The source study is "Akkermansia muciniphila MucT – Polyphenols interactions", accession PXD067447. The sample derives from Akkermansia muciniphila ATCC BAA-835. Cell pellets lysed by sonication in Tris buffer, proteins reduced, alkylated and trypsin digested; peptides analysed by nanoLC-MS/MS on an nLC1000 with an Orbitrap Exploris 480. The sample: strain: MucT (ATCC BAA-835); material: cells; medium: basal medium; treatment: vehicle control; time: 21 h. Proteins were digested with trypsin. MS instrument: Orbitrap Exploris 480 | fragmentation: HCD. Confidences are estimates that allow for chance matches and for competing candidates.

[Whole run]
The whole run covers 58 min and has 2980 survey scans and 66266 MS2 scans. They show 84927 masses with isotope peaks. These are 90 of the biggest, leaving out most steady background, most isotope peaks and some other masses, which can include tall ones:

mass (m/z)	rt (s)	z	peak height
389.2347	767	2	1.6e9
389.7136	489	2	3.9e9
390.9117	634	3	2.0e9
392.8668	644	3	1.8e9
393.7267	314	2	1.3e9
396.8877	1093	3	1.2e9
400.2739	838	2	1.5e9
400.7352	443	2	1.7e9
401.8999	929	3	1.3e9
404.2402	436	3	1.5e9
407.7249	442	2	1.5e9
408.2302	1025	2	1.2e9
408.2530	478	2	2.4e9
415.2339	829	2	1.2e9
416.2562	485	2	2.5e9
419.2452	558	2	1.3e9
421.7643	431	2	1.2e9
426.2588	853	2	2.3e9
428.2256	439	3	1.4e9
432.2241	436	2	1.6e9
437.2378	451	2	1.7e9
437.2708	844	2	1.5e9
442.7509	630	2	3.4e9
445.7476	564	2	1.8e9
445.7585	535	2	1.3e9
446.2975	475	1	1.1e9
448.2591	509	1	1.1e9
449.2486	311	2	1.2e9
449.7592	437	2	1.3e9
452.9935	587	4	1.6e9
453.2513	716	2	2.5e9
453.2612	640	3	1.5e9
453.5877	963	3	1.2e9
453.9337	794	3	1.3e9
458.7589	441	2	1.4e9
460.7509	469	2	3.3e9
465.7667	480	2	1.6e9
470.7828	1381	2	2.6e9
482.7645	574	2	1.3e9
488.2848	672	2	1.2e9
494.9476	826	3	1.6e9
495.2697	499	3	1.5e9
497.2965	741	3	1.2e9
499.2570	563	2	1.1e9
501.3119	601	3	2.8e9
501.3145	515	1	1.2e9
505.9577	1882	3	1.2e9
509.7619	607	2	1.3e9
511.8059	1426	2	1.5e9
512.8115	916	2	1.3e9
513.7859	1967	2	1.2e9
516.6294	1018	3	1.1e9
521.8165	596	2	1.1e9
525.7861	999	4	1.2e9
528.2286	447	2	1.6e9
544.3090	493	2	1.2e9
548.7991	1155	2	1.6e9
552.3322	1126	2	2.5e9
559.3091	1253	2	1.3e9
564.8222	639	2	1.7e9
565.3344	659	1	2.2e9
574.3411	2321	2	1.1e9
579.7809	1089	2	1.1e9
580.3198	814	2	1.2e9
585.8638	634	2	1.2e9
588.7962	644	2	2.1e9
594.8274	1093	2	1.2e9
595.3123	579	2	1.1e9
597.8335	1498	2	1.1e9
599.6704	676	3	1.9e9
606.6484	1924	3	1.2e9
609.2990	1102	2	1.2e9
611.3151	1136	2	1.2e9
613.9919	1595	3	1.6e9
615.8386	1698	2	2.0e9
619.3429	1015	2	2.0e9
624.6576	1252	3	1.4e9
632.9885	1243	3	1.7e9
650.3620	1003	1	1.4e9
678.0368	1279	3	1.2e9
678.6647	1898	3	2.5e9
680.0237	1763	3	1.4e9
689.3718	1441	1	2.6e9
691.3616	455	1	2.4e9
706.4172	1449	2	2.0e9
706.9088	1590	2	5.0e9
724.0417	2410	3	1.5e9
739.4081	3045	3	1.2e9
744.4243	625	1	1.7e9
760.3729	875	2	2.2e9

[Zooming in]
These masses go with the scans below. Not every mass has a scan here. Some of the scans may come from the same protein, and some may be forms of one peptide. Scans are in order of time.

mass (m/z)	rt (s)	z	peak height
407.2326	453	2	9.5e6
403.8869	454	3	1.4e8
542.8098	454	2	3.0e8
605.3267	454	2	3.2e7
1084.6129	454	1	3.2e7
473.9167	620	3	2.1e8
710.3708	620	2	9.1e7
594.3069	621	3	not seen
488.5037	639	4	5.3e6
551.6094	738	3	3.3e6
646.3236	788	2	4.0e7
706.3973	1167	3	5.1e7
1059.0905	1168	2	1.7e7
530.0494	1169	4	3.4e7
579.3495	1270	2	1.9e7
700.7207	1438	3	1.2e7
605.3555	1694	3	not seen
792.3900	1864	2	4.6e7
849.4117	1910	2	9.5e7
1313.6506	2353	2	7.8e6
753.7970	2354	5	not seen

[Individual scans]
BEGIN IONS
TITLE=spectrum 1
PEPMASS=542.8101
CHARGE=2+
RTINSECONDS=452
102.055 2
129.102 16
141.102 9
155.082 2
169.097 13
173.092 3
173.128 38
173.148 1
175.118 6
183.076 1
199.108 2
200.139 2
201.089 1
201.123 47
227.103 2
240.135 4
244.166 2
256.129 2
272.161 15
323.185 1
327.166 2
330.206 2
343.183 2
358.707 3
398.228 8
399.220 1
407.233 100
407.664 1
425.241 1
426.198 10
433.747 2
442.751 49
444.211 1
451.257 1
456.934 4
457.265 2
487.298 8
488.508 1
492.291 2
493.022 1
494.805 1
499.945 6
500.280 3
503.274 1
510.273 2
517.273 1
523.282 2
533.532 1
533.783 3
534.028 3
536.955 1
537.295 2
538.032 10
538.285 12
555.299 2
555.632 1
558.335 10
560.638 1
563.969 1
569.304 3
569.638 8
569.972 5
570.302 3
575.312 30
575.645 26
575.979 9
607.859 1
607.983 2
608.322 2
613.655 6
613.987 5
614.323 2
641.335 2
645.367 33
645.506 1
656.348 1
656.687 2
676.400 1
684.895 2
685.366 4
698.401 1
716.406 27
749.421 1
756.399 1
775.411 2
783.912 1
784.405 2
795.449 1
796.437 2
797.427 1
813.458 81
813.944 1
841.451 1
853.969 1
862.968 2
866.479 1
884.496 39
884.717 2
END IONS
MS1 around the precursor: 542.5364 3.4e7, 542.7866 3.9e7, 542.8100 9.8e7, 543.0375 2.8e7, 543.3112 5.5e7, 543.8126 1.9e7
Peptide candidates:
1. TVAPASASRPK 0.99
Protein: DUF4398 domain-containing protein (Amuc_1904, B2UNK2)
Peak assignments: 244.166 [y2+ +PK]; 487.298 [y4+ +SR]; 558.335 [y5+ +A]; 645.367 [y6+ +S]; 323.185 [y6++]; 716.406 [y7+ +A]; 358.707 [y7++]; 813.458 [y8+ +P]; 407.233 [y8++]; 884.496 [y9+ +A]; 442.751 [y9++]; 201.123 [b2+ +TV]; 272.161 [b3+ +A]; 841.451 [b9+]; 129.102 [y1-H2O+]; 698.401 [y7-H2O+]; 795.449 [y8-H2O+]; 796.437 [y8-NH3+]; 398.228 [y8-H2O++]; 866.479 [y9-H2O+]; 433.747 [y9-H2O++]; 173.128 [a2+]; 141.102 [int AP-CO]; 169.097 [int AP]; 240.135 [int APA]; 256.129 [int PAS]; 327.166 [int APAS]; 570.302 [int PASASR]

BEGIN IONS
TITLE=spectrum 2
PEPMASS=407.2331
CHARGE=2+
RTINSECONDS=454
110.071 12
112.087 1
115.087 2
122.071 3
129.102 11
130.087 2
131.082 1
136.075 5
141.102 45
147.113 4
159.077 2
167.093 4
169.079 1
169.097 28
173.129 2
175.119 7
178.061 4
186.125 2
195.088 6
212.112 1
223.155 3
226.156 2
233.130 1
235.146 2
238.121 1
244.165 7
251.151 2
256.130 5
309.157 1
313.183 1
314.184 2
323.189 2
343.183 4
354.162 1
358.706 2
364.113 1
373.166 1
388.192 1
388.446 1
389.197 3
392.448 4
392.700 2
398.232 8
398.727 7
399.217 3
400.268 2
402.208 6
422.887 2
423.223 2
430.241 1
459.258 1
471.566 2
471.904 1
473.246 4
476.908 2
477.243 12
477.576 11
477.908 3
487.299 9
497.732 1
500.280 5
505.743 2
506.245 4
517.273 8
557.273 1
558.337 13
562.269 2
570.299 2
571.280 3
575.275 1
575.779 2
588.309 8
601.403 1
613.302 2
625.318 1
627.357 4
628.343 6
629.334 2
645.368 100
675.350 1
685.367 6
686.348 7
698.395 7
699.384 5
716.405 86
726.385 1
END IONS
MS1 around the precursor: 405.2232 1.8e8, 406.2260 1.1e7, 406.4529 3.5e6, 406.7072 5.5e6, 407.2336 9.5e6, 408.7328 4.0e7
Against scan 1, the neutral mass is about 271.15 Da lighter. The two peak together, so the shorter may have broken off the longer in the ion source. The peaks in common include scan 1's y2+, y4+, y5+, y6+, y6++, y7+ and y7++. Shifted by that mass: that scan's b9+ to 570.299 (b6+ here).
Peptide candidates:
1. PASASRPK 0.99
Protein: DUF4398 domain-containing protein (Amuc_1904, B2UNK2)
Peak assignments: 147.113 [y1+ +K]; 244.165 [y2+ +P]; 400.268 [y3+ +R]; 487.299 [y4+ +S]; 558.337 [y5+ +A]; 645.368 [y6+ +S]; 323.189 [y6++]; 716.405 [y7+ +A]; 358.706 [y7++]; 169.097 [b2+ +PA]; 256.130 [b3+ +S]; 570.299 [b6+ +ASR]; 129.102 [y1-H2O+]; 130.087 [y1-NH3+]; 226.156 [y2-H2O+]; 235.146 [y4-H2O++]; 627.357 [y6-H2O+]; 628.343 [y6-NH3+]; 314.184 [y6-H2O++]; 698.395 [y7-H2O+]; 699.384 [y7-NH3+]; 238.121 [b3-H2O+]; 309.157 [b4-H2O+]; 141.102 [a2+]; 398.232 [parent-H2O++]; 131.082 [int AS-CO]; 159.077 [int AS]; 402.208 [int SASR]; 112.087 [imm(R-NH3)]

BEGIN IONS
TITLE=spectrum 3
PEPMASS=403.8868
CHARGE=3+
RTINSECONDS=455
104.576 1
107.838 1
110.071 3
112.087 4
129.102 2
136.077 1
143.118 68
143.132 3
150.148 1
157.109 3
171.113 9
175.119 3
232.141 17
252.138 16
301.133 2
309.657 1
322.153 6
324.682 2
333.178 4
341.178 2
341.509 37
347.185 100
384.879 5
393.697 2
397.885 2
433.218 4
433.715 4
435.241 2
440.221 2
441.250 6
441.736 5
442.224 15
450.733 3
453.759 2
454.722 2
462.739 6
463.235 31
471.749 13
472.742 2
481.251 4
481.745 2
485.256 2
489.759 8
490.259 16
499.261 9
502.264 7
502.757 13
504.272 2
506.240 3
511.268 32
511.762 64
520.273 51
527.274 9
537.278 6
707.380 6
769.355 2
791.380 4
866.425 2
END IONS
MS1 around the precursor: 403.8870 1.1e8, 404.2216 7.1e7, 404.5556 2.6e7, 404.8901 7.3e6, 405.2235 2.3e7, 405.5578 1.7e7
Peptide candidates:
1. GLPPRADRDGR 0.99
Protein: DUF4398 domain-containing protein (Amuc_1904, B2UNK2)
Peak assignments: 175.119 [y1+ +R]; 232.141 [y2+ +G]; 252.138 [y4++ +RD]; 309.657 [y5++ +D]; 471.749 [y8++ +PRA]; 520.273 [y9++ +P]; 347.185 [y9+++]; 384.879 [y10+++ +L]; 171.113 [b2+ +GL]; 707.380 [b7+]; 489.759 [b9++ +RD]; 157.109 [y1-H2O+]; 485.256 [y4-H2O+]; 301.133 [y5-NH3++]; 462.739 [y8-H2O++]; 463.235 [y8-NH3++]; 511.268 [y9-H2O++]; 511.762 [y9-NH3++]; 481.251 [b9-NH3++]; 143.118 [a2+]; 397.885 [parent-H2O+++]; 537.278 [int PPRAD]; 112.087 [imm(R-NH3)]

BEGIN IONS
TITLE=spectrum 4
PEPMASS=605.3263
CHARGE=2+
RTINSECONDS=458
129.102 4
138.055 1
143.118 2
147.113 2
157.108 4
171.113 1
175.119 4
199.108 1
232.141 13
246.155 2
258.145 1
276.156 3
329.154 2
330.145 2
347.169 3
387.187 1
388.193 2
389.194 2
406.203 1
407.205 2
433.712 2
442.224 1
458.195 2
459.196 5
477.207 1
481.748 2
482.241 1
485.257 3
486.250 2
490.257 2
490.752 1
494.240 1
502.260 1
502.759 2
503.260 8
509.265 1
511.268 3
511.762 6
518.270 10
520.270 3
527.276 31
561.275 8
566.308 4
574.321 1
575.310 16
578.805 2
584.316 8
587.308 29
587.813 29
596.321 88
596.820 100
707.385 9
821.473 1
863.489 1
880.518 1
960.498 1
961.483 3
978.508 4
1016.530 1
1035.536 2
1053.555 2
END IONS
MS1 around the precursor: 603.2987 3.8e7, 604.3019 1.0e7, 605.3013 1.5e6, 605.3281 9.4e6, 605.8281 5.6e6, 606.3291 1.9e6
Same neutral mass as scan 3, at another charge and at about the same time. The peaks in common include that scan's b2+, b7+, y1+, y2+ and y9++.
Peptide candidates:
1. GLPPRADRDGR 0.99
Protein: DUF4398 domain-containing protein (Amuc_1904, B2UNK2)
Peak assignments: 175.119 [y1+ +R]; 232.141 [y2+ +G]; 347.169 [y3+ +D]; 503.260 [y4+ +R]; 520.270 [y9++]; 171.113 [b2+ +GL]; 707.385 [b7+]; 863.489 [b8+ +R]; 978.508 [b9+ +D]; 1035.536 [b10+ +G]; 518.270 [b10++]; 157.108 [y1-H2O+]; 329.154 [y3-H2O+]; 330.145 [y3-NH3+]; 485.257 [y4-H2O+]; 486.250 [y4-NH3+]; 511.268 [y9-H2O++]; 511.762 [y9-NH3++]; 960.498 [b9-H2O+]; 961.483 [b9-NH3+]; 509.265 [b10-H2O++]; 143.118 [a2+]; 596.321 [parent-H2O++]; 596.820 [parent-NH3++]

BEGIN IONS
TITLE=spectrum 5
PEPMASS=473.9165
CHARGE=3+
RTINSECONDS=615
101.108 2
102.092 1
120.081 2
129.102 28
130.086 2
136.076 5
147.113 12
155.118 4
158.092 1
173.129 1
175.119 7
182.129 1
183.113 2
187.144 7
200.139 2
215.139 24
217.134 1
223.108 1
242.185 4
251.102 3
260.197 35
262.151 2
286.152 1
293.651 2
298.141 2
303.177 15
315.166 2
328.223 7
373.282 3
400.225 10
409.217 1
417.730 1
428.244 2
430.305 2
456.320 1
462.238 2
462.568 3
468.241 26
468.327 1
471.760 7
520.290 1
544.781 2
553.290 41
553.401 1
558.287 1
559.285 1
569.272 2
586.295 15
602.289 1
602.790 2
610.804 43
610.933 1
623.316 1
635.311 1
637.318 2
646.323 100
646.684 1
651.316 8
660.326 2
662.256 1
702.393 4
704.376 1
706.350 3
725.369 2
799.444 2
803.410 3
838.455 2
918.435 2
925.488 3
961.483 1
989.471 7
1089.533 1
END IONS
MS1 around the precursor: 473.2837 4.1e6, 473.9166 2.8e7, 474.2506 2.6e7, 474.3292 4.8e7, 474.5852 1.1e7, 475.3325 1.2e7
Peptide candidates:
1. KADYSLRPGEQR 0.99
Protein: DUF4398 domain-containing protein (Amuc_1904, B2UNK2)
Peak assignments: 175.119 [y1+ +R]; 303.177 [y2+ +Q]; 586.295 [y5+ +PGE]; 293.651 [y5++]; 428.244 [y7++ +LR]; 471.760 [y8++ +S]; 553.290 [y9++ +Y]; 610.804 [y10++ +D]; 646.323 [y11++ +A]; 200.139 [b2+ +KA]; 315.166 [b3+ +D]; 417.730 [b7++]; 559.285 [b10++ +PGE]; 623.316 [b11++ +Q]; 158.092 [y1-NH3+]; 286.152 [y2-NH3+]; 569.272 [y5-NH3+]; 725.369 [y6-NH3+]; 838.455 [y7-NH3+]; 925.488 [y8-NH3+]; 544.781 [y9-NH3++]; 602.289 [y10-NH3++]; 637.318 [y11-H2O++]; 182.129 [b2-H2O+]; 183.113 [b2-NH3+]; 298.141 [b3-NH3+]; 409.217 [b7-NH3++]; 101.108 [a1+]; 468.241 [parent-NH3+++]; 223.108 [int YS-CO]; 251.102 [int YS]; 520.290 [int YSLR]; 136.076 [imm(Y)]; 602.790 [y10-NH3++ isotope]

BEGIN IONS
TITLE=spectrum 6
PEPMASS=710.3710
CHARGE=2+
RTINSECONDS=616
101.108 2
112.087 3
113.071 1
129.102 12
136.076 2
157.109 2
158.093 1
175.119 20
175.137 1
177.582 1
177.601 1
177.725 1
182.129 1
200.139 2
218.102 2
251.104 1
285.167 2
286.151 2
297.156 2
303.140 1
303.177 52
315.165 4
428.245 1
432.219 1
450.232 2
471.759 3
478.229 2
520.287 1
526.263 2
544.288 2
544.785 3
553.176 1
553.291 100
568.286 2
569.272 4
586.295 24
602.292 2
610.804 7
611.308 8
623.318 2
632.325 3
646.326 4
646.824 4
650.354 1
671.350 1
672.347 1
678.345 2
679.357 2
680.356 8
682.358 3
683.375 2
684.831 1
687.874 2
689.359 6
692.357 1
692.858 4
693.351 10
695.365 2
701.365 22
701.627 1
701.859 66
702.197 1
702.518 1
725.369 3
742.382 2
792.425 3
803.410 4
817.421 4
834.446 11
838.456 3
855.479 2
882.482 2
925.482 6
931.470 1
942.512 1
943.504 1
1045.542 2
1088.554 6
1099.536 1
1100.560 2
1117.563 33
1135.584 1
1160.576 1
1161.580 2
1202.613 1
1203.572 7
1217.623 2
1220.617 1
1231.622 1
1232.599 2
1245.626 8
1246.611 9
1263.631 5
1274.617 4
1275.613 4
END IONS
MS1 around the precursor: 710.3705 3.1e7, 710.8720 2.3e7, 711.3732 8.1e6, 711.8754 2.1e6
Same neutral mass as scan 5, in a different charge state and at about the same time. Recurring here: scan 5's y1+, y2+, y5+, y7++, y8++, y9++, y10++ and y11++.
Peptide candidates:
1. KADYSLRPGEQR 0.99
Protein: DUF4398 domain-containing protein (Amuc_1904, B2UNK2)
Peak assignments: 175.119 [y1+ +R]; 303.177 [y2+ +Q]; 432.219 [y3+ +E]; 586.295 [y5+ +PG]; 855.479 [y7+ +LR]; 428.245 [y7++]; 942.512 [y8+ +S]; 471.759 [y8++]; 553.291 [y9++ +Y]; 610.804 [y10++ +D]; 646.326 [y11++ +A]; 200.139 [b2+ +KA]; 315.165 [b3+ +D]; 478.229 [b4+ +Y]; 678.345 [b6+ +SL]; 834.446 [b7+ +R]; 1117.563 [b10+ +PGE]; 1245.626 [b11+ +Q]; 623.318 [b11++]; 157.109 [y1-H2O+]; 158.093 [y1-NH3+]; 285.167 [y2-H2O+]; 286.151 [y2-NH3+]; 568.286 [y5-H2O+]; 569.272 [y5-NH3+]; 725.369 [y6-NH3+]; 838.456 [y7-NH3+]; 925.482 [y8-NH3+]; 1088.554 [y9-NH3+]; 544.288 [y9-H2O++]; 1203.572 [y10-NH3+]; 602.292 [y10-NH3++]; 1274.617 [y11-NH3+]; 182.129 [b2-H2O+]; 297.156 [b3-H2O+]; 817.421 [b7-NH3+]; 101.108 [a1+]; 450.232 [a4+]; 650.354 [a6+]; 1217.623 [a11+]; 701.365 [parent-H2O++]; 701.859 [parent-NH3++]; 251.104 [int YS]; 520.287 [int YSLR]; 112.087 [imm(R-NH3)]; 136.076 [imm(Y)]; 611.308 [y10++ isotope]; 646.824 [y11++ isotope]; 1275.613 [y11-NH3+ isotope]

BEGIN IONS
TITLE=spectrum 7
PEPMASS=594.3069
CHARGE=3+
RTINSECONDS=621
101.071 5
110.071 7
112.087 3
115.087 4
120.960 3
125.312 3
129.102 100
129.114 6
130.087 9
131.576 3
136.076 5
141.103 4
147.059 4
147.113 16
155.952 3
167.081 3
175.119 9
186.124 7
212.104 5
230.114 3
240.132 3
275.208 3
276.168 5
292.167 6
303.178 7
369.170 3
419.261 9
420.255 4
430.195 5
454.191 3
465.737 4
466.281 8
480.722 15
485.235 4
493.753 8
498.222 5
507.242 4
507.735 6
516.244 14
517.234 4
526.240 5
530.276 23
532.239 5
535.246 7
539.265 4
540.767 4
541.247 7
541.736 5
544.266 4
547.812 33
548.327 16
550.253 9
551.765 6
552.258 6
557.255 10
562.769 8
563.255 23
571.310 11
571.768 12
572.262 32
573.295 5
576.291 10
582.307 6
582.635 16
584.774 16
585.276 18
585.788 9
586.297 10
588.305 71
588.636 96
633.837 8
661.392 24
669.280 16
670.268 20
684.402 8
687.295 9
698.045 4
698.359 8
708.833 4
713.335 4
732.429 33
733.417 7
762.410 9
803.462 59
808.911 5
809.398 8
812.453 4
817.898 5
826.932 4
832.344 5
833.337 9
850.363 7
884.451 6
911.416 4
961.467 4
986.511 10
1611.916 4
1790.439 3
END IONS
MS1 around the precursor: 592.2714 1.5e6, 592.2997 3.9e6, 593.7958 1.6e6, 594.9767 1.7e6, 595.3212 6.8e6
Peptide candidates:
1. QEKEGDYKAALESGKK 0.99
Protein: DUF4398 domain-containing protein (Amuc_1904, B2UNK2)
Peak assignments: 147.113 [y1+ +K]; 275.208 [y2+ +K]; 419.261 [y4+ +SG]; 661.392 [y6+ +LE]; 732.429 [y7+ +A]; 803.462 [y8+ +A]; 466.281 [y9++ +K]; 547.812 [y10++ +Y]; 633.837 [y12++ +GD]; 698.359 [y13++ +E]; 762.410 [y14++ +K]; 826.932 [y15++ +E]; 572.262 [b5+]; 687.295 [b6+ +D]; 850.363 [b7+ +Y]; 817.898 [b15++]; 129.102 [y1-H2O+]; 130.087 [y1-NH3+]; 369.170 [b3-NH3+]; 498.222 [b4-NH3+]; 669.280 [b6-H2O+]; 670.268 [b6-NH3+]; 832.344 [b7-H2O+]; 833.337 [b7-NH3+]; 480.722 [b8-H2O++]; 516.244 [b9-H2O++]; 551.765 [b10-H2O++]; 552.258 [b10-NH3++]; 808.911 [b15-H2O++]; 809.398 [b15-NH3++]; 101.071 [a1+]; 230.114 [a2+]; 588.305 [parent-H2O+++]; 588.636 [parent-NH3+++]; 186.124 [int GK]; 292.167 [int YK]; 430.195 [int KEGD]; 136.076 [imm(Y)]

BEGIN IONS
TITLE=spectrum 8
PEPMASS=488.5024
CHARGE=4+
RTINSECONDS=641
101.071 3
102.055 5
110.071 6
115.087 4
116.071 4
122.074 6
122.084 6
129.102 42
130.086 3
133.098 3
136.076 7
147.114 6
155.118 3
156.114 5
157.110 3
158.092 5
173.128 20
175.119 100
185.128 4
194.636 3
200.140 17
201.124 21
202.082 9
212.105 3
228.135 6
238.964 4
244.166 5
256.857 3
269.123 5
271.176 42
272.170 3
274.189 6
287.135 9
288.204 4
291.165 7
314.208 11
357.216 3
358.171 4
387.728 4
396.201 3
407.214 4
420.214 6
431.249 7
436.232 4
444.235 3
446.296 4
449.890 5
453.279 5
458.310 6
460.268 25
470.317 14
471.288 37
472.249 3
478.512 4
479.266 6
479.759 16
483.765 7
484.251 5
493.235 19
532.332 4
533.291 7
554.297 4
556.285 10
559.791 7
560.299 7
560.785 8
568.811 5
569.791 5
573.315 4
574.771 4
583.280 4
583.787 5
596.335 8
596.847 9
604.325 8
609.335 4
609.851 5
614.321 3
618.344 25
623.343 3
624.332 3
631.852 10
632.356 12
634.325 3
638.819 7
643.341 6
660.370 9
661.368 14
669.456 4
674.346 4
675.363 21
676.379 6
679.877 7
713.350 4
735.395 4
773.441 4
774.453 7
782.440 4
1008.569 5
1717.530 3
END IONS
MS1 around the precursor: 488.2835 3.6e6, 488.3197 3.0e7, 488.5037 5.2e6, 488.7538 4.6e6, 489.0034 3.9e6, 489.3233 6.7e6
Peptide candidates:
1. AARQEKEGDYKAALESGK 0.99
Protein: DUF4398 domain-containing protein (Amuc_1904, B2UNK2)
Peak assignments: 147.114 [y1+ +K]; 291.165 [y3+ +SG]; 420.214 [y4+ +E]; 533.291 [y5+ +L]; 604.325 [y6+ +A]; 675.363 [y7+ +A]; 483.765 [y9++ +YK]; 569.791 [y11++ +GD]; 556.285 [b5+]; 407.214 [b7++ +KE]; 493.235 [b9++ +GD]; 574.771 [b10++ +Y]; 638.819 [b11++ +K]; 674.346 [b12++ +A]; 449.890 [b12+++]; 129.102 [y1-H2O+]; 130.086 [y1-NH3+]; 560.785 [y11-H2O++]; 115.087 [a2+]; 484.251 [parent-NH3++++]; 101.071 [imm(Q)]; 102.055 [imm(E)]; 136.076 [imm(Y)]

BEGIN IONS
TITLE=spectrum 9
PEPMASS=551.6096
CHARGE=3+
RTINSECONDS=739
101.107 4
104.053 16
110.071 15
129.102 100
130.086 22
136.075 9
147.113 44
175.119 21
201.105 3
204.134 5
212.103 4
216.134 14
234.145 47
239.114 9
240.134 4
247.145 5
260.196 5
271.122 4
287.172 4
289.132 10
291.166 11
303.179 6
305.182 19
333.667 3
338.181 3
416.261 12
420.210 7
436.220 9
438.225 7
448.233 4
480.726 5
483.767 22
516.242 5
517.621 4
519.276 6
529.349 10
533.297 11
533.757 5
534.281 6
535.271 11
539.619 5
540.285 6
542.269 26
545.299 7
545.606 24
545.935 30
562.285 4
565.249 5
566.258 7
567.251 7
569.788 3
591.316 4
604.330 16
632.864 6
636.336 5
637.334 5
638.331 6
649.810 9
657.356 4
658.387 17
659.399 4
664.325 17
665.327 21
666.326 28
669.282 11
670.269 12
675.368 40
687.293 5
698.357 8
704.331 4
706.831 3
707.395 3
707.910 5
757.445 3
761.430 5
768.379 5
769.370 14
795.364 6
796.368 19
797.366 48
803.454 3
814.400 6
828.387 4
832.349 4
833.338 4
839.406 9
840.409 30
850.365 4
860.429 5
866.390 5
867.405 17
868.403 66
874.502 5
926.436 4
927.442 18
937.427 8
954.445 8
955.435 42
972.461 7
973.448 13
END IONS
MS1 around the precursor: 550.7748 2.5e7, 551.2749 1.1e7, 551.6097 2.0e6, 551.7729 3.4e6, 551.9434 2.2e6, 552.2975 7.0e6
Against scan 7, this peptide measures about 128.09 Da lighter. Shared peaks include scan 7's b6+, b7+ and y1+. Shifted by that mass, divided by the ion's charge: that scan's y4+ to 291.166 (y3+ here), y6+ to 533.297 (y5+ here), y7+ to 604.330 (y6+ here), y8+ to 675.368 (y7+ here), y10++ to 483.767 (y9++ here).
Peptide candidates:
1. QEKEGDYKAALESGK 0.99
Protein: DUF4398 domain-containing protein (Amuc_1904, B2UNK2)
Peak assignments: 147.113 [y1+ +K]; 204.134 [y2+ +G]; 291.166 [y3+ +S]; 420.210 [y4+ +E]; 533.297 [y5+ +L]; 604.330 [y6+ +A]; 675.368 [y7+ +A]; 338.181 [y7++]; 803.454 [y8+ +K]; 483.767 [y9++ +Y]; 569.788 [y11++ +GD]; 698.357 [y13++ +KE]; 687.293 [b6+]; 850.365 [b7+ +Y]; 129.102 [y1-H2O+]; 130.086 [y1-NH3+]; 657.356 [y7-H2O+]; 669.282 [b6-H2O+]; 670.269 [b6-NH3+]; 832.349 [b7-H2O+]; 833.338 [b7-NH3+]; 480.726 [b8-H2O++]; 516.242 [b9-H2O++]; 545.606 [parent-H2O+++]; 545.935 [parent-NH3+++]; 101.107 [imm(K)]; 136.075 [imm(Y)]
Probably mixed in: THVKKGDEVEIIAGR, charge 3, m/z 551.31; its peaks: 175.119 [y1+]; 239.114 [b2+]; 303.179 [y3+]; 416.261 [y4+]; 529.349 [y5+]; 658.387 [y6+]

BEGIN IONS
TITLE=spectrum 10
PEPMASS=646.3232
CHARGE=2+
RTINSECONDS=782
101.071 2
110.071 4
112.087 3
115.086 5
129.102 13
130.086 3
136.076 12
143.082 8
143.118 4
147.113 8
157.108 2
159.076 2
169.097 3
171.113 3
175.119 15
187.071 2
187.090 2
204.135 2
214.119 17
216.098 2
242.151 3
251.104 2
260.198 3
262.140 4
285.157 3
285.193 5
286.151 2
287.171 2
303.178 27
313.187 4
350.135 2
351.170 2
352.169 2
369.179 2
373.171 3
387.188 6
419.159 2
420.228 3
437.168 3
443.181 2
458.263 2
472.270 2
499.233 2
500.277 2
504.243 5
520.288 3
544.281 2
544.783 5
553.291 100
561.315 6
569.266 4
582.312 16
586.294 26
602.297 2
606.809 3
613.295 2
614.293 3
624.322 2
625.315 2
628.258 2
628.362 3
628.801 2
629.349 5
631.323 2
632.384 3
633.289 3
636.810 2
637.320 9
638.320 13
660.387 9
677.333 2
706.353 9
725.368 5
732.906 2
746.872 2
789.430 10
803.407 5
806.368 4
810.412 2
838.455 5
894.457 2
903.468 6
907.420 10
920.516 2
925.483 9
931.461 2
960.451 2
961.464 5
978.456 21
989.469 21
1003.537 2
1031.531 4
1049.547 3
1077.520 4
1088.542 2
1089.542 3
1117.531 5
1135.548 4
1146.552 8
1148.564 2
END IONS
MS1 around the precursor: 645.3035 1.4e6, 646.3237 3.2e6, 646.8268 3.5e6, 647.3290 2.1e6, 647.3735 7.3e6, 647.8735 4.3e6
Relative to scan 6, the neutral mass is about 128.10 Da lighter. Shared peaks include that scan's y1+, y2+, y5+ and y9++. Shifted by that mass: scan 6's b3+ to 187.071 (b2+ here), b4+ to 350.135 (b3+ here), b7+ to 706.353 (b6+ here), b10+ to 989.469 (b9+ here), b11+ to 1117.531 (b10+ here).
Peptide candidates:
1. ADYSLRPGEQR 0.99
Protein: DUF4398 domain-containing protein (Amuc_1904, B2UNK2)
Peak assignments: 175.119 [y1+ +R]; 303.178 [y2+ +Q]; 586.294 [y5+ +PGE]; 553.291 [y9++]; 187.071 [b2+ +AD]; 350.135 [b3+ +Y]; 437.168 [b4+ +S]; 706.353 [b6+ +LR]; 803.407 [b7+ +P]; 989.469 [b9+ +GE]; 1117.531 [b10+ +Q]; 157.108 [y1-H2O+]; 286.151 [y2-NH3+]; 569.266 [y5-NH3+]; 725.368 [y6-NH3+]; 838.455 [y7-NH3+]; 925.483 [y8-NH3+]; 1088.542 [y9-NH3+]; 544.281 [y9-H2O++]; 544.783 [y9-NH3++]; 602.297 [y10-NH3++]; 419.159 [b4-H2O+]; 159.076 [a2+]; 637.320 [parent-H2O++]; 251.104 [int YS]; 520.288 [int YSLR]; 101.071 [imm(Q)]; 112.087 [imm(R-NH3)]; 136.076 [imm(Y)]; 1089.542 [y9-NH3+ isotope]
Probably mixed in: AAAVATEQEMAAK, charge 2, m/z 645.82; its peaks: 143.082 [b2+]; 147.113 [y1+]; 214.119 [b3+]; 313.187 [b4+]; 420.228 [y4+]; 677.333 [y6+]; 806.368 [y7+]; 907.420 [y8+]; 978.456 [y9+]; 1077.520 [y10+]; 1148.564 [y11+]

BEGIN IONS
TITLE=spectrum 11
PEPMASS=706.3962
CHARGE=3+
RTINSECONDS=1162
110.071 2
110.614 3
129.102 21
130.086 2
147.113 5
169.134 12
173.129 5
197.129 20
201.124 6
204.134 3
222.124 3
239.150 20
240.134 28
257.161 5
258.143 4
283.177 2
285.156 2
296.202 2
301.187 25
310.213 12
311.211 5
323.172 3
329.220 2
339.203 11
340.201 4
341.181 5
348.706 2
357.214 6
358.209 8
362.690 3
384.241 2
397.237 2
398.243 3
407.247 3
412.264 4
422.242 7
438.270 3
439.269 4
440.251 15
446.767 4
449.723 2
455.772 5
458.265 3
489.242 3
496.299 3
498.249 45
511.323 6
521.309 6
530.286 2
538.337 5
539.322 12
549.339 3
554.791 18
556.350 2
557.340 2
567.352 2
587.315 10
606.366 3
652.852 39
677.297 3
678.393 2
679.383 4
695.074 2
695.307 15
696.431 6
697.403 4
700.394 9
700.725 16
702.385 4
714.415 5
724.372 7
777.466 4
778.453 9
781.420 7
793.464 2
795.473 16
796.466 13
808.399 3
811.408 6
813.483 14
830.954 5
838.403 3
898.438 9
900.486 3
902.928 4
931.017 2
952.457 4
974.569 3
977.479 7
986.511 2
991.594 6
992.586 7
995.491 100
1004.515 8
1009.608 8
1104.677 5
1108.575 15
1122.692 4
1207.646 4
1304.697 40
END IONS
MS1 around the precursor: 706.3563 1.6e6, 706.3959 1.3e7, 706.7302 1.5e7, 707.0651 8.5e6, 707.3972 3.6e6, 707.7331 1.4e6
Peptide candidates:
1. QKTVVGTVPVLPSSHGTQPGK 0.99
Protein: DUF4398 domain-containing protein (Amuc_1904, B2UNK2)
Peak assignments: 147.113 [y1+ +K]; 204.134 [y2+ +G]; 301.187 [y3+ +P]; 587.315 [y6+ +GTQ]; 724.372 [y7+ +H]; 362.690 [y7++]; 811.408 [y8+ +S]; 898.438 [y9+ +S]; 449.723 [y9++]; 995.491 [y10+ +P]; 498.249 [y10++]; 1108.575 [y11+ +L]; 554.791 [y11++]; 1207.646 [y12+ +V]; 1304.697 [y13+ +P]; 652.852 [y13++]; 702.385 [y14++ +V]; 781.420 [y16++ +GT]; 830.954 [y17++ +V]; 931.017 [y19++ +TV]; 257.161 [b2+ +QK]; 358.209 [b3+ +T]; 556.350 [b5+ +VV]; 714.415 [b7+ +GT]; 813.483 [b8+ +V]; 407.247 [b8++]; 455.772 [b9++ +P]; 1009.608 [b10+ +V]; 1122.692 [b11+ +L]; 697.403 [b14++ +PSS]; 129.102 [y1-H2O+]; 130.086 [y1-NH3+]; 283.177 [y3-H2O+]; 285.156 [y6-H2O++]; 977.479 [y10-H2O+]; 489.242 [y10-H2O++]; 239.150 [b2-H2O+]; 240.134 [b2-NH3+]; 340.201 [b3-H2O+]; 341.181 [b3-NH3+]; 439.269 [b4-H2O+]; 440.251 [b4-NH3+]; 538.337 [b5-H2O+]; 539.322 [b5-NH3+]; 348.706 [b7-H2O++]; 795.473 [b8-H2O+]; 398.243 [b8-H2O++]; 446.767 [b9-H2O++]; 991.594 [b10-H2O+]; 992.586 [b10-NH3+]; 496.299 [b10-H2O++]; 1104.677 [b11-H2O+]; 900.486 [b18-NH3++]; 700.394 [parent-H2O+++]; 700.725 [parent-NH3+++]; 169.134 [int VP-CO]; 173.129 [int TV-CO]; 197.129 [int VP]; 201.124 [int TV]; 258.143 [int VGT]; 310.213 [int PVL]; 311.211 [int KTV-H2O]; 329.220 [int KTV]; 357.214 [int TVVG]; 110.071 [imm(H)]

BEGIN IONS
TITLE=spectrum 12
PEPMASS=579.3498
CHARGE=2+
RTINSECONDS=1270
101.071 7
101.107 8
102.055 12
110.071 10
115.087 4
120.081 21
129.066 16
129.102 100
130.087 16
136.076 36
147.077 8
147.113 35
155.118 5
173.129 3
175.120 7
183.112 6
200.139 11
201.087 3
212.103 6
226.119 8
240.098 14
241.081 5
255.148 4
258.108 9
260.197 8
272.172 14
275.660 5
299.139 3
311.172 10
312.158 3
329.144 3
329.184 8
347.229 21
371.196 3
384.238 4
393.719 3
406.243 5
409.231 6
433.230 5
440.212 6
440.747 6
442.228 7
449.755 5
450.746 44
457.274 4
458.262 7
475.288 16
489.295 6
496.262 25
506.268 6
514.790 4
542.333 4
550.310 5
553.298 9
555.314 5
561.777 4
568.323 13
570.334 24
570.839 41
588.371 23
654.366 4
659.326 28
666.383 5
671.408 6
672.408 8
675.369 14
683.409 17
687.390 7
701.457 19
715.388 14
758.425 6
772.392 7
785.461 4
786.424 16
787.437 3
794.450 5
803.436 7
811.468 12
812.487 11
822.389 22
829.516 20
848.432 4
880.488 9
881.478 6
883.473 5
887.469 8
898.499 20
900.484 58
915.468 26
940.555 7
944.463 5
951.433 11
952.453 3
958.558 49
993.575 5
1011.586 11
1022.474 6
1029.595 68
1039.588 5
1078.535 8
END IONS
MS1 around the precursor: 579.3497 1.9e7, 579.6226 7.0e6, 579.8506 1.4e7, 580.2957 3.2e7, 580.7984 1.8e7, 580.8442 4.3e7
Peptide candidates:
1. KAEQLLQSLK 0.99
Protein: DUF4398 domain-containing protein (Amuc_1904, B2UNK2)
Peak assignments: 147.113 [y1+ +K]; 260.197 [y2+ +L]; 347.229 [y3+ +S]; 475.288 [y4+ +Q]; 588.371 [y5+ +L]; 701.457 [y6+ +L]; 829.516 [y7+ +Q]; 958.558 [y8+ +E]; 1029.595 [y9+ +A]; 200.139 [b2+ +KA]; 329.184 [b3+ +E]; 683.409 [b6+ +QLL]; 811.468 [b7+ +Q]; 898.499 [b8+ +S]; 449.755 [b8++]; 1011.586 [b9+ +L]; 129.102 [y1-H2O+]; 130.087 [y1-NH3+]; 457.274 [y4-H2O+]; 458.262 [y4-NH3+]; 812.487 [y7-NH3+]; 940.555 [y8-H2O+]; 183.112 [b2-NH3+]; 311.172 [b3-H2O+]; 312.158 [b3-NH3+]; 440.212 [b4-NH3+]; 553.298 [b5-NH3+]; 666.383 [b6-NH3+]; 794.450 [b7-NH3+]; 880.488 [b8-H2O+]; 881.478 [b8-NH3+]; 440.747 [b8-H2O++]; 993.575 [b9-H2O+]; 101.107 [a1+]; 570.839 [parent-NH3++]; 201.087 [int AE]; 329.144 [int AEQ]; 371.196 [int EQL]; 442.228 [int AEQL]; 101.071 [imm(Q)]; 102.055 [imm(E)]
Probably mixed in: EQPQWWRK, charge 2, m/z 579.30; its peaks: 258.108 [b2+]; 489.295 [y3+]; 675.369 [y4+]; 803.436 [y5+]; 900.484 [y6+]

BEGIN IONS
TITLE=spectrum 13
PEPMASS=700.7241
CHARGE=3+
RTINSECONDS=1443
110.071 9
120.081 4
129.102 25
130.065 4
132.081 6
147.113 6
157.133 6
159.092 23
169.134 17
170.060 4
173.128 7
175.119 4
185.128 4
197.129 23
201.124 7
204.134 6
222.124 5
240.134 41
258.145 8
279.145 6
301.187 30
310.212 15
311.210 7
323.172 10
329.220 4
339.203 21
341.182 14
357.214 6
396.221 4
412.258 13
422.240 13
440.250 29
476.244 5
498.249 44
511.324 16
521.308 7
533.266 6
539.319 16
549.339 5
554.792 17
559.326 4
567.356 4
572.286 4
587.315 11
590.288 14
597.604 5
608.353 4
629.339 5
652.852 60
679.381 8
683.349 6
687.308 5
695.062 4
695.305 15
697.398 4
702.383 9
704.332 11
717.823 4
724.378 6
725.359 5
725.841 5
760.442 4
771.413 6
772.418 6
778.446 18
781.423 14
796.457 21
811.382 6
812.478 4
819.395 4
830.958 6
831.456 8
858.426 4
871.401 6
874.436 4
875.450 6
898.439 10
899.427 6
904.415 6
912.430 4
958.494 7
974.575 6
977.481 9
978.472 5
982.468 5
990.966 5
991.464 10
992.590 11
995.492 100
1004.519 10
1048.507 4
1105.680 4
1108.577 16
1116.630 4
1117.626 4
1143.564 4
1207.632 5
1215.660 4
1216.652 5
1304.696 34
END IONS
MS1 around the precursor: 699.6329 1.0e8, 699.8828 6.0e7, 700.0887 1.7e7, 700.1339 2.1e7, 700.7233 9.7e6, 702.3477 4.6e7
Relative to scan 11, this peptide measures about 17.02 Da lighter. Shared peaks include that scan's y10++, y11+, y11++, y13+, y13++, y14++, y16++ and y17++. Moved by the same mass: that scan's b8+ to 796.457.
Peptide candidates:
1. [-17.0265]-QKTVVGTVPVLPSSHGTQPGK 0.99
Protein: DUF4398 domain-containing protein (Amuc_1904, B2UNK2)
Peak assignments: 147.113 [y1+ +K]; 204.134 [y2+ +G]; 301.187 [y3+ +P]; 587.315 [y6+ +GTQ]; 724.378 [y7+ +H]; 898.439 [y9+ +SS]; 995.492 [y10+ +P]; 498.249 [y10++]; 1108.577 [y11+ +L]; 554.792 [y11++]; 1304.696 [y13+ +PV]; 652.852 [y13++]; 702.383 [y14++ +V]; 781.423 [y16++ +GT]; 830.958 [y17++ +V]; 240.134 [b2+ +[-17.0265]-QK]; 341.182 [b3+ +T]; 440.250 [b4+ +V]; 539.319 [b5+ +V]; 796.457 [b8+ +GTV]; 129.102 [y1-H2O+]; 977.481 [y10-H2O+]; 978.472 [y10-NH3+]; 772.418 [y16-H2O++]; 222.124 [b2-H2O+]; 323.172 [b3-H2O+]; 422.240 [b4-H2O+]; 521.308 [b5-H2O+]; 679.381 [b7-H2O+]; 778.446 [b8-H2O+]; 974.575 [b10-H2O+]; 412.258 [a4+]; 511.324 [a5+]; 169.134 [int VP-CO]; 173.128 [int TV-CO]; 197.129 [int VP]; 201.124 [int TV]; 258.145 [int VGT]; 310.212 [int PVL]; 311.210 [int KTV-H2O]; 329.220 [int KTV]; 357.214 [int TVVG]; 110.071 [imm(H)]; 831.456 [y17++ isotope]
Probably mixed in: WGGSEKGHVNYPHWSTVGLNGGGGGTGK, charge 4, m/z 699.84; its peaks: 476.244 [y6+]; 533.266 [y7+]; 590.288 [y8+]; 704.332 [y9+]; 874.436 [y11+]

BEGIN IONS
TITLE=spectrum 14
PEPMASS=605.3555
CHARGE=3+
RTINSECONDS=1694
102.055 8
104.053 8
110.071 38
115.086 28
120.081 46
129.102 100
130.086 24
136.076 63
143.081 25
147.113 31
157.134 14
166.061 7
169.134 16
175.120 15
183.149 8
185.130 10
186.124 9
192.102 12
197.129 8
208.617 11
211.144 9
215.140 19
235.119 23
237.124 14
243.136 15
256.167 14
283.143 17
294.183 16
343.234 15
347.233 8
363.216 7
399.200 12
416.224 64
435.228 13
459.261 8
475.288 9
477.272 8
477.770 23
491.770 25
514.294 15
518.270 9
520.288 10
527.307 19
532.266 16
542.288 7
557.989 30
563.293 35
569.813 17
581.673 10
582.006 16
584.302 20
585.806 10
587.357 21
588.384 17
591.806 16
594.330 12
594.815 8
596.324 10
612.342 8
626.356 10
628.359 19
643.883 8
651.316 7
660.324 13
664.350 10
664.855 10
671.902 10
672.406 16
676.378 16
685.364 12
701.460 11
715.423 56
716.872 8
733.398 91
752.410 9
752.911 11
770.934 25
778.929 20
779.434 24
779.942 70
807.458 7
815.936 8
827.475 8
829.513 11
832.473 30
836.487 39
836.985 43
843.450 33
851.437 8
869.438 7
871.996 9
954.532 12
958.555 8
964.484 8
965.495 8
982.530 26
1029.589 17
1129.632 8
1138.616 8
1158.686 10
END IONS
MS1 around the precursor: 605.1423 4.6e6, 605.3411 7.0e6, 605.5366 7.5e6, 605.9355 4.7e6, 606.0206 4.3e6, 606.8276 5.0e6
Compared with scan 12, this peptide measures about 656.36 Da heavier. Shared peaks include that scan's y1+, y3+, y4+, y6+, y7+, y8+ and y9+.
Peptide candidates:
1. AALESGKKAEQLLQSLK 0.90
Protein: DUF4398 domain-containing protein (Amuc_1904, B2UNK2)
Peak assignments: 147.113 [y1+ +K]; 347.233 [y3+ +SL]; 475.288 [y4+ +Q]; 701.460 [y6+ +LL]; 829.513 [y7+ +Q]; 958.555 [y8+ +E]; 1029.589 [y9+ +A]; 671.902 [y12++ +GKK]; 715.423 [y13++ +S]; 779.942 [y14++ +E]; 836.487 [y15++ +L]; 557.989 [y15+++]; 871.996 [y16++ +A]; 581.673 [y16+++]; 143.081 [b2+ +AA]; 256.167 [b3+ +L]; 129.102 [y1-H2O+]; 130.086 [y1-NH3+]; 770.934 [y14-H2O++]; 827.475 [y15-H2O++]; 115.086 [a2+]; 102.055 [imm(E)]; 582.006 [y16+++ isotope]; 836.985 [y15++ isotope]

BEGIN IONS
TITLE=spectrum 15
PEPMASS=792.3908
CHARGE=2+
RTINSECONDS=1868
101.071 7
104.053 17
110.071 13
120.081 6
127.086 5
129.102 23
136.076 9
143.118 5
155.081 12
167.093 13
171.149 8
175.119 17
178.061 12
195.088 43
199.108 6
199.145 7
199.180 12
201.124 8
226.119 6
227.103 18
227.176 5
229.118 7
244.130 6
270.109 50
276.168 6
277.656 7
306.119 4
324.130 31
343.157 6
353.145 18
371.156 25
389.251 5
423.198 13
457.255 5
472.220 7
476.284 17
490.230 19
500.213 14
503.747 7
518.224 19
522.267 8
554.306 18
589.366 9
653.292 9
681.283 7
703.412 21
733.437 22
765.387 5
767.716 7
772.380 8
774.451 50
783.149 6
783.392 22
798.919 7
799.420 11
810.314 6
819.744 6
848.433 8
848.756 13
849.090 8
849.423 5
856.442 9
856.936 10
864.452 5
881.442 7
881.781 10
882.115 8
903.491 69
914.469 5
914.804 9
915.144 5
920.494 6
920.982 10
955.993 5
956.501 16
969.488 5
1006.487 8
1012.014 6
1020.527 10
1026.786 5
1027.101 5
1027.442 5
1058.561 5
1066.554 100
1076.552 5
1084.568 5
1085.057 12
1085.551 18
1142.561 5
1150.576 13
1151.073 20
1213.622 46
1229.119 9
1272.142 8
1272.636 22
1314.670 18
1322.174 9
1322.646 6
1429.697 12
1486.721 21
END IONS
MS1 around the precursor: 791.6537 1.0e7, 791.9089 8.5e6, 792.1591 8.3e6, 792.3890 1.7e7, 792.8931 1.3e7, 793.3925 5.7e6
Peptide candidates:
1. PGDTFYEANLSLTR 0.99
Protein: DUF4398 domain-containing protein (Amuc_1904, B2UNK2)
Peak assignments: 175.119 [y1+ +R]; 276.168 [y2+ +T]; 389.251 [y3+ +L]; 476.284 [y4+ +S]; 589.366 [y5+ +L]; 703.412 [y6+ +N]; 774.451 [y7+ +A]; 903.491 [y8+ +E]; 1066.554 [y9+ +Y]; 1213.622 [y10+ +F]; 1314.670 [y11+ +T]; 1429.697 [y12+ +D]; 1486.721 [y13+ +G]; 155.081 [b2+ +PG]; 270.109 [b3+ +D]; 371.156 [b4+ +T]; 518.224 [b5+ +F]; 681.283 [b6+ +Y]; 353.145 [b4-H2O+]; 500.213 [b5-H2O+]; 127.086 [a2+]; 490.230 [a5+]; 653.292 [a6+]; 783.392 [parent-H2O++]; 201.124 [int LS]; 120.081 [imm(F)]; 136.076 [imm(Y)]

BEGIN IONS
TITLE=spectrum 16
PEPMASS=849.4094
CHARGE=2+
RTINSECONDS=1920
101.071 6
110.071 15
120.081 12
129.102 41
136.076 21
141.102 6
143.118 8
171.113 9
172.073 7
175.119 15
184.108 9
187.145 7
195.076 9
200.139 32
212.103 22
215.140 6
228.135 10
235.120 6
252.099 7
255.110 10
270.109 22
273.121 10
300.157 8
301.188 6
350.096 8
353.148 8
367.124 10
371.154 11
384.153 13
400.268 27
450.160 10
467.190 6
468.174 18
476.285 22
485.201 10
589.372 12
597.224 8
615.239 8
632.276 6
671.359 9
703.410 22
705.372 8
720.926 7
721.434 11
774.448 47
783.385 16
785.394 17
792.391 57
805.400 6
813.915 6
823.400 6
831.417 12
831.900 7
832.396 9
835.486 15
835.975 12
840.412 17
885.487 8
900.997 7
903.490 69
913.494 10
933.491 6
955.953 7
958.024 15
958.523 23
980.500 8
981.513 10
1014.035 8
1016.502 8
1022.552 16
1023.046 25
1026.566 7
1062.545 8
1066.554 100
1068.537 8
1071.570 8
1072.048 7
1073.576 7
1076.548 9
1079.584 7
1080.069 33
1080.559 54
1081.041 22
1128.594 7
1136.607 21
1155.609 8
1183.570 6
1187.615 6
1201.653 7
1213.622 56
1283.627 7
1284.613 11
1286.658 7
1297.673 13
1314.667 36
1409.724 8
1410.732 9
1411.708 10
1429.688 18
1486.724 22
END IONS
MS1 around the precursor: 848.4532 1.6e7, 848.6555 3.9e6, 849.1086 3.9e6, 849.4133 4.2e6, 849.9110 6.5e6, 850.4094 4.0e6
Relative to scan 15, the neutral mass is about 114.04 Da heavier. The peaks in common include that scan's y6+, y7+, y8+, y9+, y10+, y11+, y12+ and y13+. Shifted by that mass: that scan's b3+ to 384.153 (b4+ here), b4+ to 485.201 (b5+ here), b5+ to 632.276 (b6+ here).
Peptide candidates:
1. NPGDTFYEANLSLTR 0.99
Protein: DUF4398 domain-containing protein (Amuc_1904, B2UNK2)
Peak assignments: 175.119 [y1+ +R]; 476.285 [y4+ +SLT]; 589.372 [y5+ +L]; 703.410 [y6+ +N]; 774.448 [y7+ +A]; 903.490 [y8+ +E]; 1066.554 [y9+ +Y]; 1213.622 [y10+ +F]; 1314.667 [y11+ +T]; 1429.688 [y12+ +D]; 1486.724 [y13+ +G]; 792.391 [y14++ +P]; 212.103 [b2+ +NP]; 384.153 [b4+ +GD]; 485.201 [b5+ +T]; 632.276 [b6+ +F]; 885.487 [y8-H2O+]; 783.385 [y14-H2O++]; 195.076 [b2-NH3+]; 252.099 [b3-NH3+]; 367.124 [b4-NH3+]; 467.190 [b5-H2O+]; 468.174 [b5-NH3+]; 615.239 [b6-NH3+]; 184.108 [a2+]; 840.412 [parent-H2O++]; 187.145 [int LT-CO]; 200.139 [int NL-CO]; 215.140 [int LT]; 228.135 [int NL]; 270.109 [int PGD]; 371.154 [int PGDT]; 120.081 [imm(F)]; 136.076 [imm(Y)]

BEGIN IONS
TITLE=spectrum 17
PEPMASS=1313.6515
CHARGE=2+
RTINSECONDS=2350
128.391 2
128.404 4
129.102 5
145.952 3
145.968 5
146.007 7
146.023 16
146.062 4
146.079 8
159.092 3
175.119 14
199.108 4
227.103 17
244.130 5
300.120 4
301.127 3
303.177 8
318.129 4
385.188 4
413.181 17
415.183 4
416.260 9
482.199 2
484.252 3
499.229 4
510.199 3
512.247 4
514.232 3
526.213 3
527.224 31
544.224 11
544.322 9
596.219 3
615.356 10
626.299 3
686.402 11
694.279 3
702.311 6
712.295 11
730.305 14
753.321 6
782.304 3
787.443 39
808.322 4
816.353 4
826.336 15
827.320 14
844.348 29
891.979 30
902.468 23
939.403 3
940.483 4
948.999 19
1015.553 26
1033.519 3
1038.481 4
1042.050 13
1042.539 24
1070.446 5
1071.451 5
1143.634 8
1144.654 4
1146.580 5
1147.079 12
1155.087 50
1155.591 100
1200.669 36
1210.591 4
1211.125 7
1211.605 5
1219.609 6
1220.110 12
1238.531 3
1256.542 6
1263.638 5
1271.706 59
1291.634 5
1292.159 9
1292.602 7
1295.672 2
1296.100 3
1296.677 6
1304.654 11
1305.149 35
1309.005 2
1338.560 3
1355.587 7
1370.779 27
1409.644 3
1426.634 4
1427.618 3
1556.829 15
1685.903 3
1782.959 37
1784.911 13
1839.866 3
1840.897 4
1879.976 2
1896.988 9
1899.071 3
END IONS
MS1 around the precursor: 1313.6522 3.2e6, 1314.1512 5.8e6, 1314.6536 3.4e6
Peptide candidates:
1. TSEPEWNPEWVAGKLDTAAQLQR 0.99
Protein: DUF4398 domain-containing protein (Amuc_1904, B2UNK2)
Peak assignments: 175.119 [y1+ +R]; 303.177 [y2+ +Q]; 416.260 [y3+ +L]; 544.322 [y4+ +Q]; 615.356 [y5+ +A]; 686.402 [y6+ +A]; 787.443 [y7+ +T]; 902.468 [y8+ +D]; 1015.553 [y9+ +L]; 1143.634 [y10+ +K]; 1200.669 [y11+ +G]; 1271.706 [y12+ +A]; 1370.779 [y13+ +V]; 1685.903 [y15+ +EW]; 1782.959 [y16+ +P]; 891.979 [y16++]; 1896.988 [y17+ +N]; 948.999 [y17++]; 1042.050 [y18++ +W]; 1155.087 [y20++ +PE]; 1219.609 [y21++ +E]; 318.129 [b3+ +TSE]; 415.183 [b4+ +P]; 544.224 [b5+ +E]; 730.305 [b6+ +W]; 844.348 [b7+ +N]; 1070.446 [b9+ +PE]; 1355.587 [b11+ +WV]; 1426.634 [b12+ +A]; 1839.866 [b16+]; 1879.976 [y17-NH3+]; 940.483 [y17-NH3++]; 1033.519 [y18-NH3++]; 1146.580 [y20-NH3++]; 1210.591 [y21-H2O++]; 300.120 [b3-H2O+]; 526.213 [b5-H2O+]; 712.295 [b6-H2O+]; 826.336 [b7-H2O+]; 827.320 [b7-NH3+]; 1338.560 [b11-NH3+]; 702.311 [a6+]; 816.353 [a7+]; 1304.654 [parent-H2O++]; 1305.149 [parent-NH3++]; 199.108 [int EP-CO]; 227.103 [int EP]; 244.130 [int TAA]; 301.127 [int WN]; 413.181 [int PEW]; 512.247 [int PEWV]; 527.224 [int PEWN]; 753.321 [int PEWNPE]; 159.092 [imm(W)]; 1071.451 [b9+ isotope]; 1147.079 [y20-NH3++ isotope]; 1155.591 [y20++ isotope]; 1220.110 [y21++ isotope]

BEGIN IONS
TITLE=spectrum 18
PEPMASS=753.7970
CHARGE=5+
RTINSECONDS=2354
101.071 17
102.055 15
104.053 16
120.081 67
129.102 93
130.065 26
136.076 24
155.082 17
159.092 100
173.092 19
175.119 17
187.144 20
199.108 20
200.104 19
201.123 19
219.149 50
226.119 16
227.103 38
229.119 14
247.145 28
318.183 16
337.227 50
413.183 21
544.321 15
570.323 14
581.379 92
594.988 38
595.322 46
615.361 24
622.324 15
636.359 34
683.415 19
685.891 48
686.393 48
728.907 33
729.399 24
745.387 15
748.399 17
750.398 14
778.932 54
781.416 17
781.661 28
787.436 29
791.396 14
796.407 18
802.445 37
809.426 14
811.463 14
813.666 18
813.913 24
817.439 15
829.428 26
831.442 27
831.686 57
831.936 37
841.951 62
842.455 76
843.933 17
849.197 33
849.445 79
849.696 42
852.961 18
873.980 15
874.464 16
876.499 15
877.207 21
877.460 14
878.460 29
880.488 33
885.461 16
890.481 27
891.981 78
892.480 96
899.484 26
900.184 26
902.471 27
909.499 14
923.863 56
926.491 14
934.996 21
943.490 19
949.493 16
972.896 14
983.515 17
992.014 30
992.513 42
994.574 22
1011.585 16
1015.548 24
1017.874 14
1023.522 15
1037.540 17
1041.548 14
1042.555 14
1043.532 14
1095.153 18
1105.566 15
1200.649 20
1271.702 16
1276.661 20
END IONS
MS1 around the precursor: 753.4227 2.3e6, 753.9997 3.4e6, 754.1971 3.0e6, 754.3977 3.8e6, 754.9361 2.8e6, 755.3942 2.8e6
Compared with scan 17, the neutral mass is about 1138.66 Da heavier. Recurring here: that scan's y4+, y5+, y6+, y7+, y8+, y9+, y12+ and y16++.
Peptide candidates:
1. KAEQLLQSLKTSEPEWNPEWVAGKLDTAAQLQR 0.99
Protein: DUF4398 domain-containing protein (Amuc_1904, B2UNK2)
Peak assignments: 175.119 [y1+ +R]; 544.321 [y4+ +QLQ]; 615.361 [y5+ +A]; 686.393 [y6+ +A]; 787.436 [y7+ +T]; 902.471 [y8+ +D]; 1015.548 [y9+ +L]; 1271.702 [y12+ +AGK]; 636.359 [y12++]; 685.891 [y13++ +V]; 778.932 [y14++ +W]; 891.981 [y16++ +PE]; 594.988 [y16+++]; 570.323 [b5+]; 683.415 [b6+ +L]; 811.463 [b7+ +Q]; 1011.585 [b9+ +SL]; 728.907 [b13++]; 841.951 [b15++ +PE]; 934.996 [b16++ +W]; 992.014 [b17++ +N]; 880.488 [b8-H2O+]; 994.574 [b9-NH3+]; 926.491 [b16-NH3++]; 983.515 [b17-NH3++]; 750.398 [parent-NH3^5]; 413.183 [int PEW]; 101.071 [imm(Q)]; 102.055 [imm(E)]; 159.092 [imm(W)]; 595.322 [y16+++ isotope]; 842.455 [b15++ isotope]; 892.480 [y16++ isotope]; 992.513 [b17++ isotope]

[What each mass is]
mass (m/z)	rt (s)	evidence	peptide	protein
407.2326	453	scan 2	PASASRPK	DUF4398 domain-containing protein (B2UNK2)
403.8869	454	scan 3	GLPPRADRDGR	DUF4398 domain-containing protein (B2UNK2)
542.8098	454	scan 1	TVAPASASRPK	DUF4398 domain-containing protein (B2UNK2)
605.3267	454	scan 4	GLPPRADRDGR	DUF4398 domain-containing protein (B2UNK2)
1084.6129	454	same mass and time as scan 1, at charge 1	TVAPASASRPK	DUF4398 domain-containing protein (B2UNK2)
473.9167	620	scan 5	KADYSLRPGEQR	DUF4398 domain-containing protein (B2UNK2)
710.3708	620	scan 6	KADYSLRPGEQR	DUF4398 domain-containing protein (B2UNK2)
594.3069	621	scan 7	QEKEGDYKAALESGKK	DUF4398 domain-containing protein (B2UNK2)
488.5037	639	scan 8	AARQEKEGDYKAALESGK	DUF4398 domain-containing protein (B2UNK2)
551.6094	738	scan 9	QEKEGDYKAALESGK	DUF4398 domain-containing protein (B2UNK2)
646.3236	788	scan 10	ADYSLRPGEQR	DUF4398 domain-containing protein (B2UNK2)
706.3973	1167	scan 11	QKTVVGTVPVLPSSHGTQPGK	DUF4398 domain-containing protein (B2UNK2)
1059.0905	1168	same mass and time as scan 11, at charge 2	QKTVVGTVPVLPSSHGTQPGK	DUF4398 domain-containing protein (B2UNK2)
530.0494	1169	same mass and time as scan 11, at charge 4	QKTVVGTVPVLPSSHGTQPGK	DUF4398 domain-containing protein (B2UNK2)
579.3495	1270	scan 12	KAEQLLQSLK	DUF4398 domain-containing protein (B2UNK2)
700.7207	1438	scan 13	[-17.0265]-QKTVVGTVPVLPSSHGTQPGK	DUF4398 domain-containing protein (B2UNK2)
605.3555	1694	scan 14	AALESGKKAEQLLQSLK	DUF4398 domain-containing protein (B2UNK2)
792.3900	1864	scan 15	PGDTFYEANLSLTR	DUF4398 domain-containing protein (B2UNK2)
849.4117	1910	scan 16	NPGDTFYEANLSLTR	DUF4398 domain-containing protein (B2UNK2)
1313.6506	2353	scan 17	TSEPEWNPEWVAGKLDTAAQLQR	DUF4398 domain-containing protein (B2UNK2)
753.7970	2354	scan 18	KAEQLLQSLKTSEPEWNPEWVAGKLDTAAQLQR	DUF4398 domain-containing protein (B2UNK2)

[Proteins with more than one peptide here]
- Scans 1, 2, 3, 4, 5, 6, 7, 8, 9, 10, 11, 12, 13, 14, 15, 16, 17 and 18: 15 peptides of DUF4398 domain-containing protein (Amuc_1904, B2UNK2). These scans cover residues 23-88, 102-113, 127-158 and 181-191 of its 196 residues.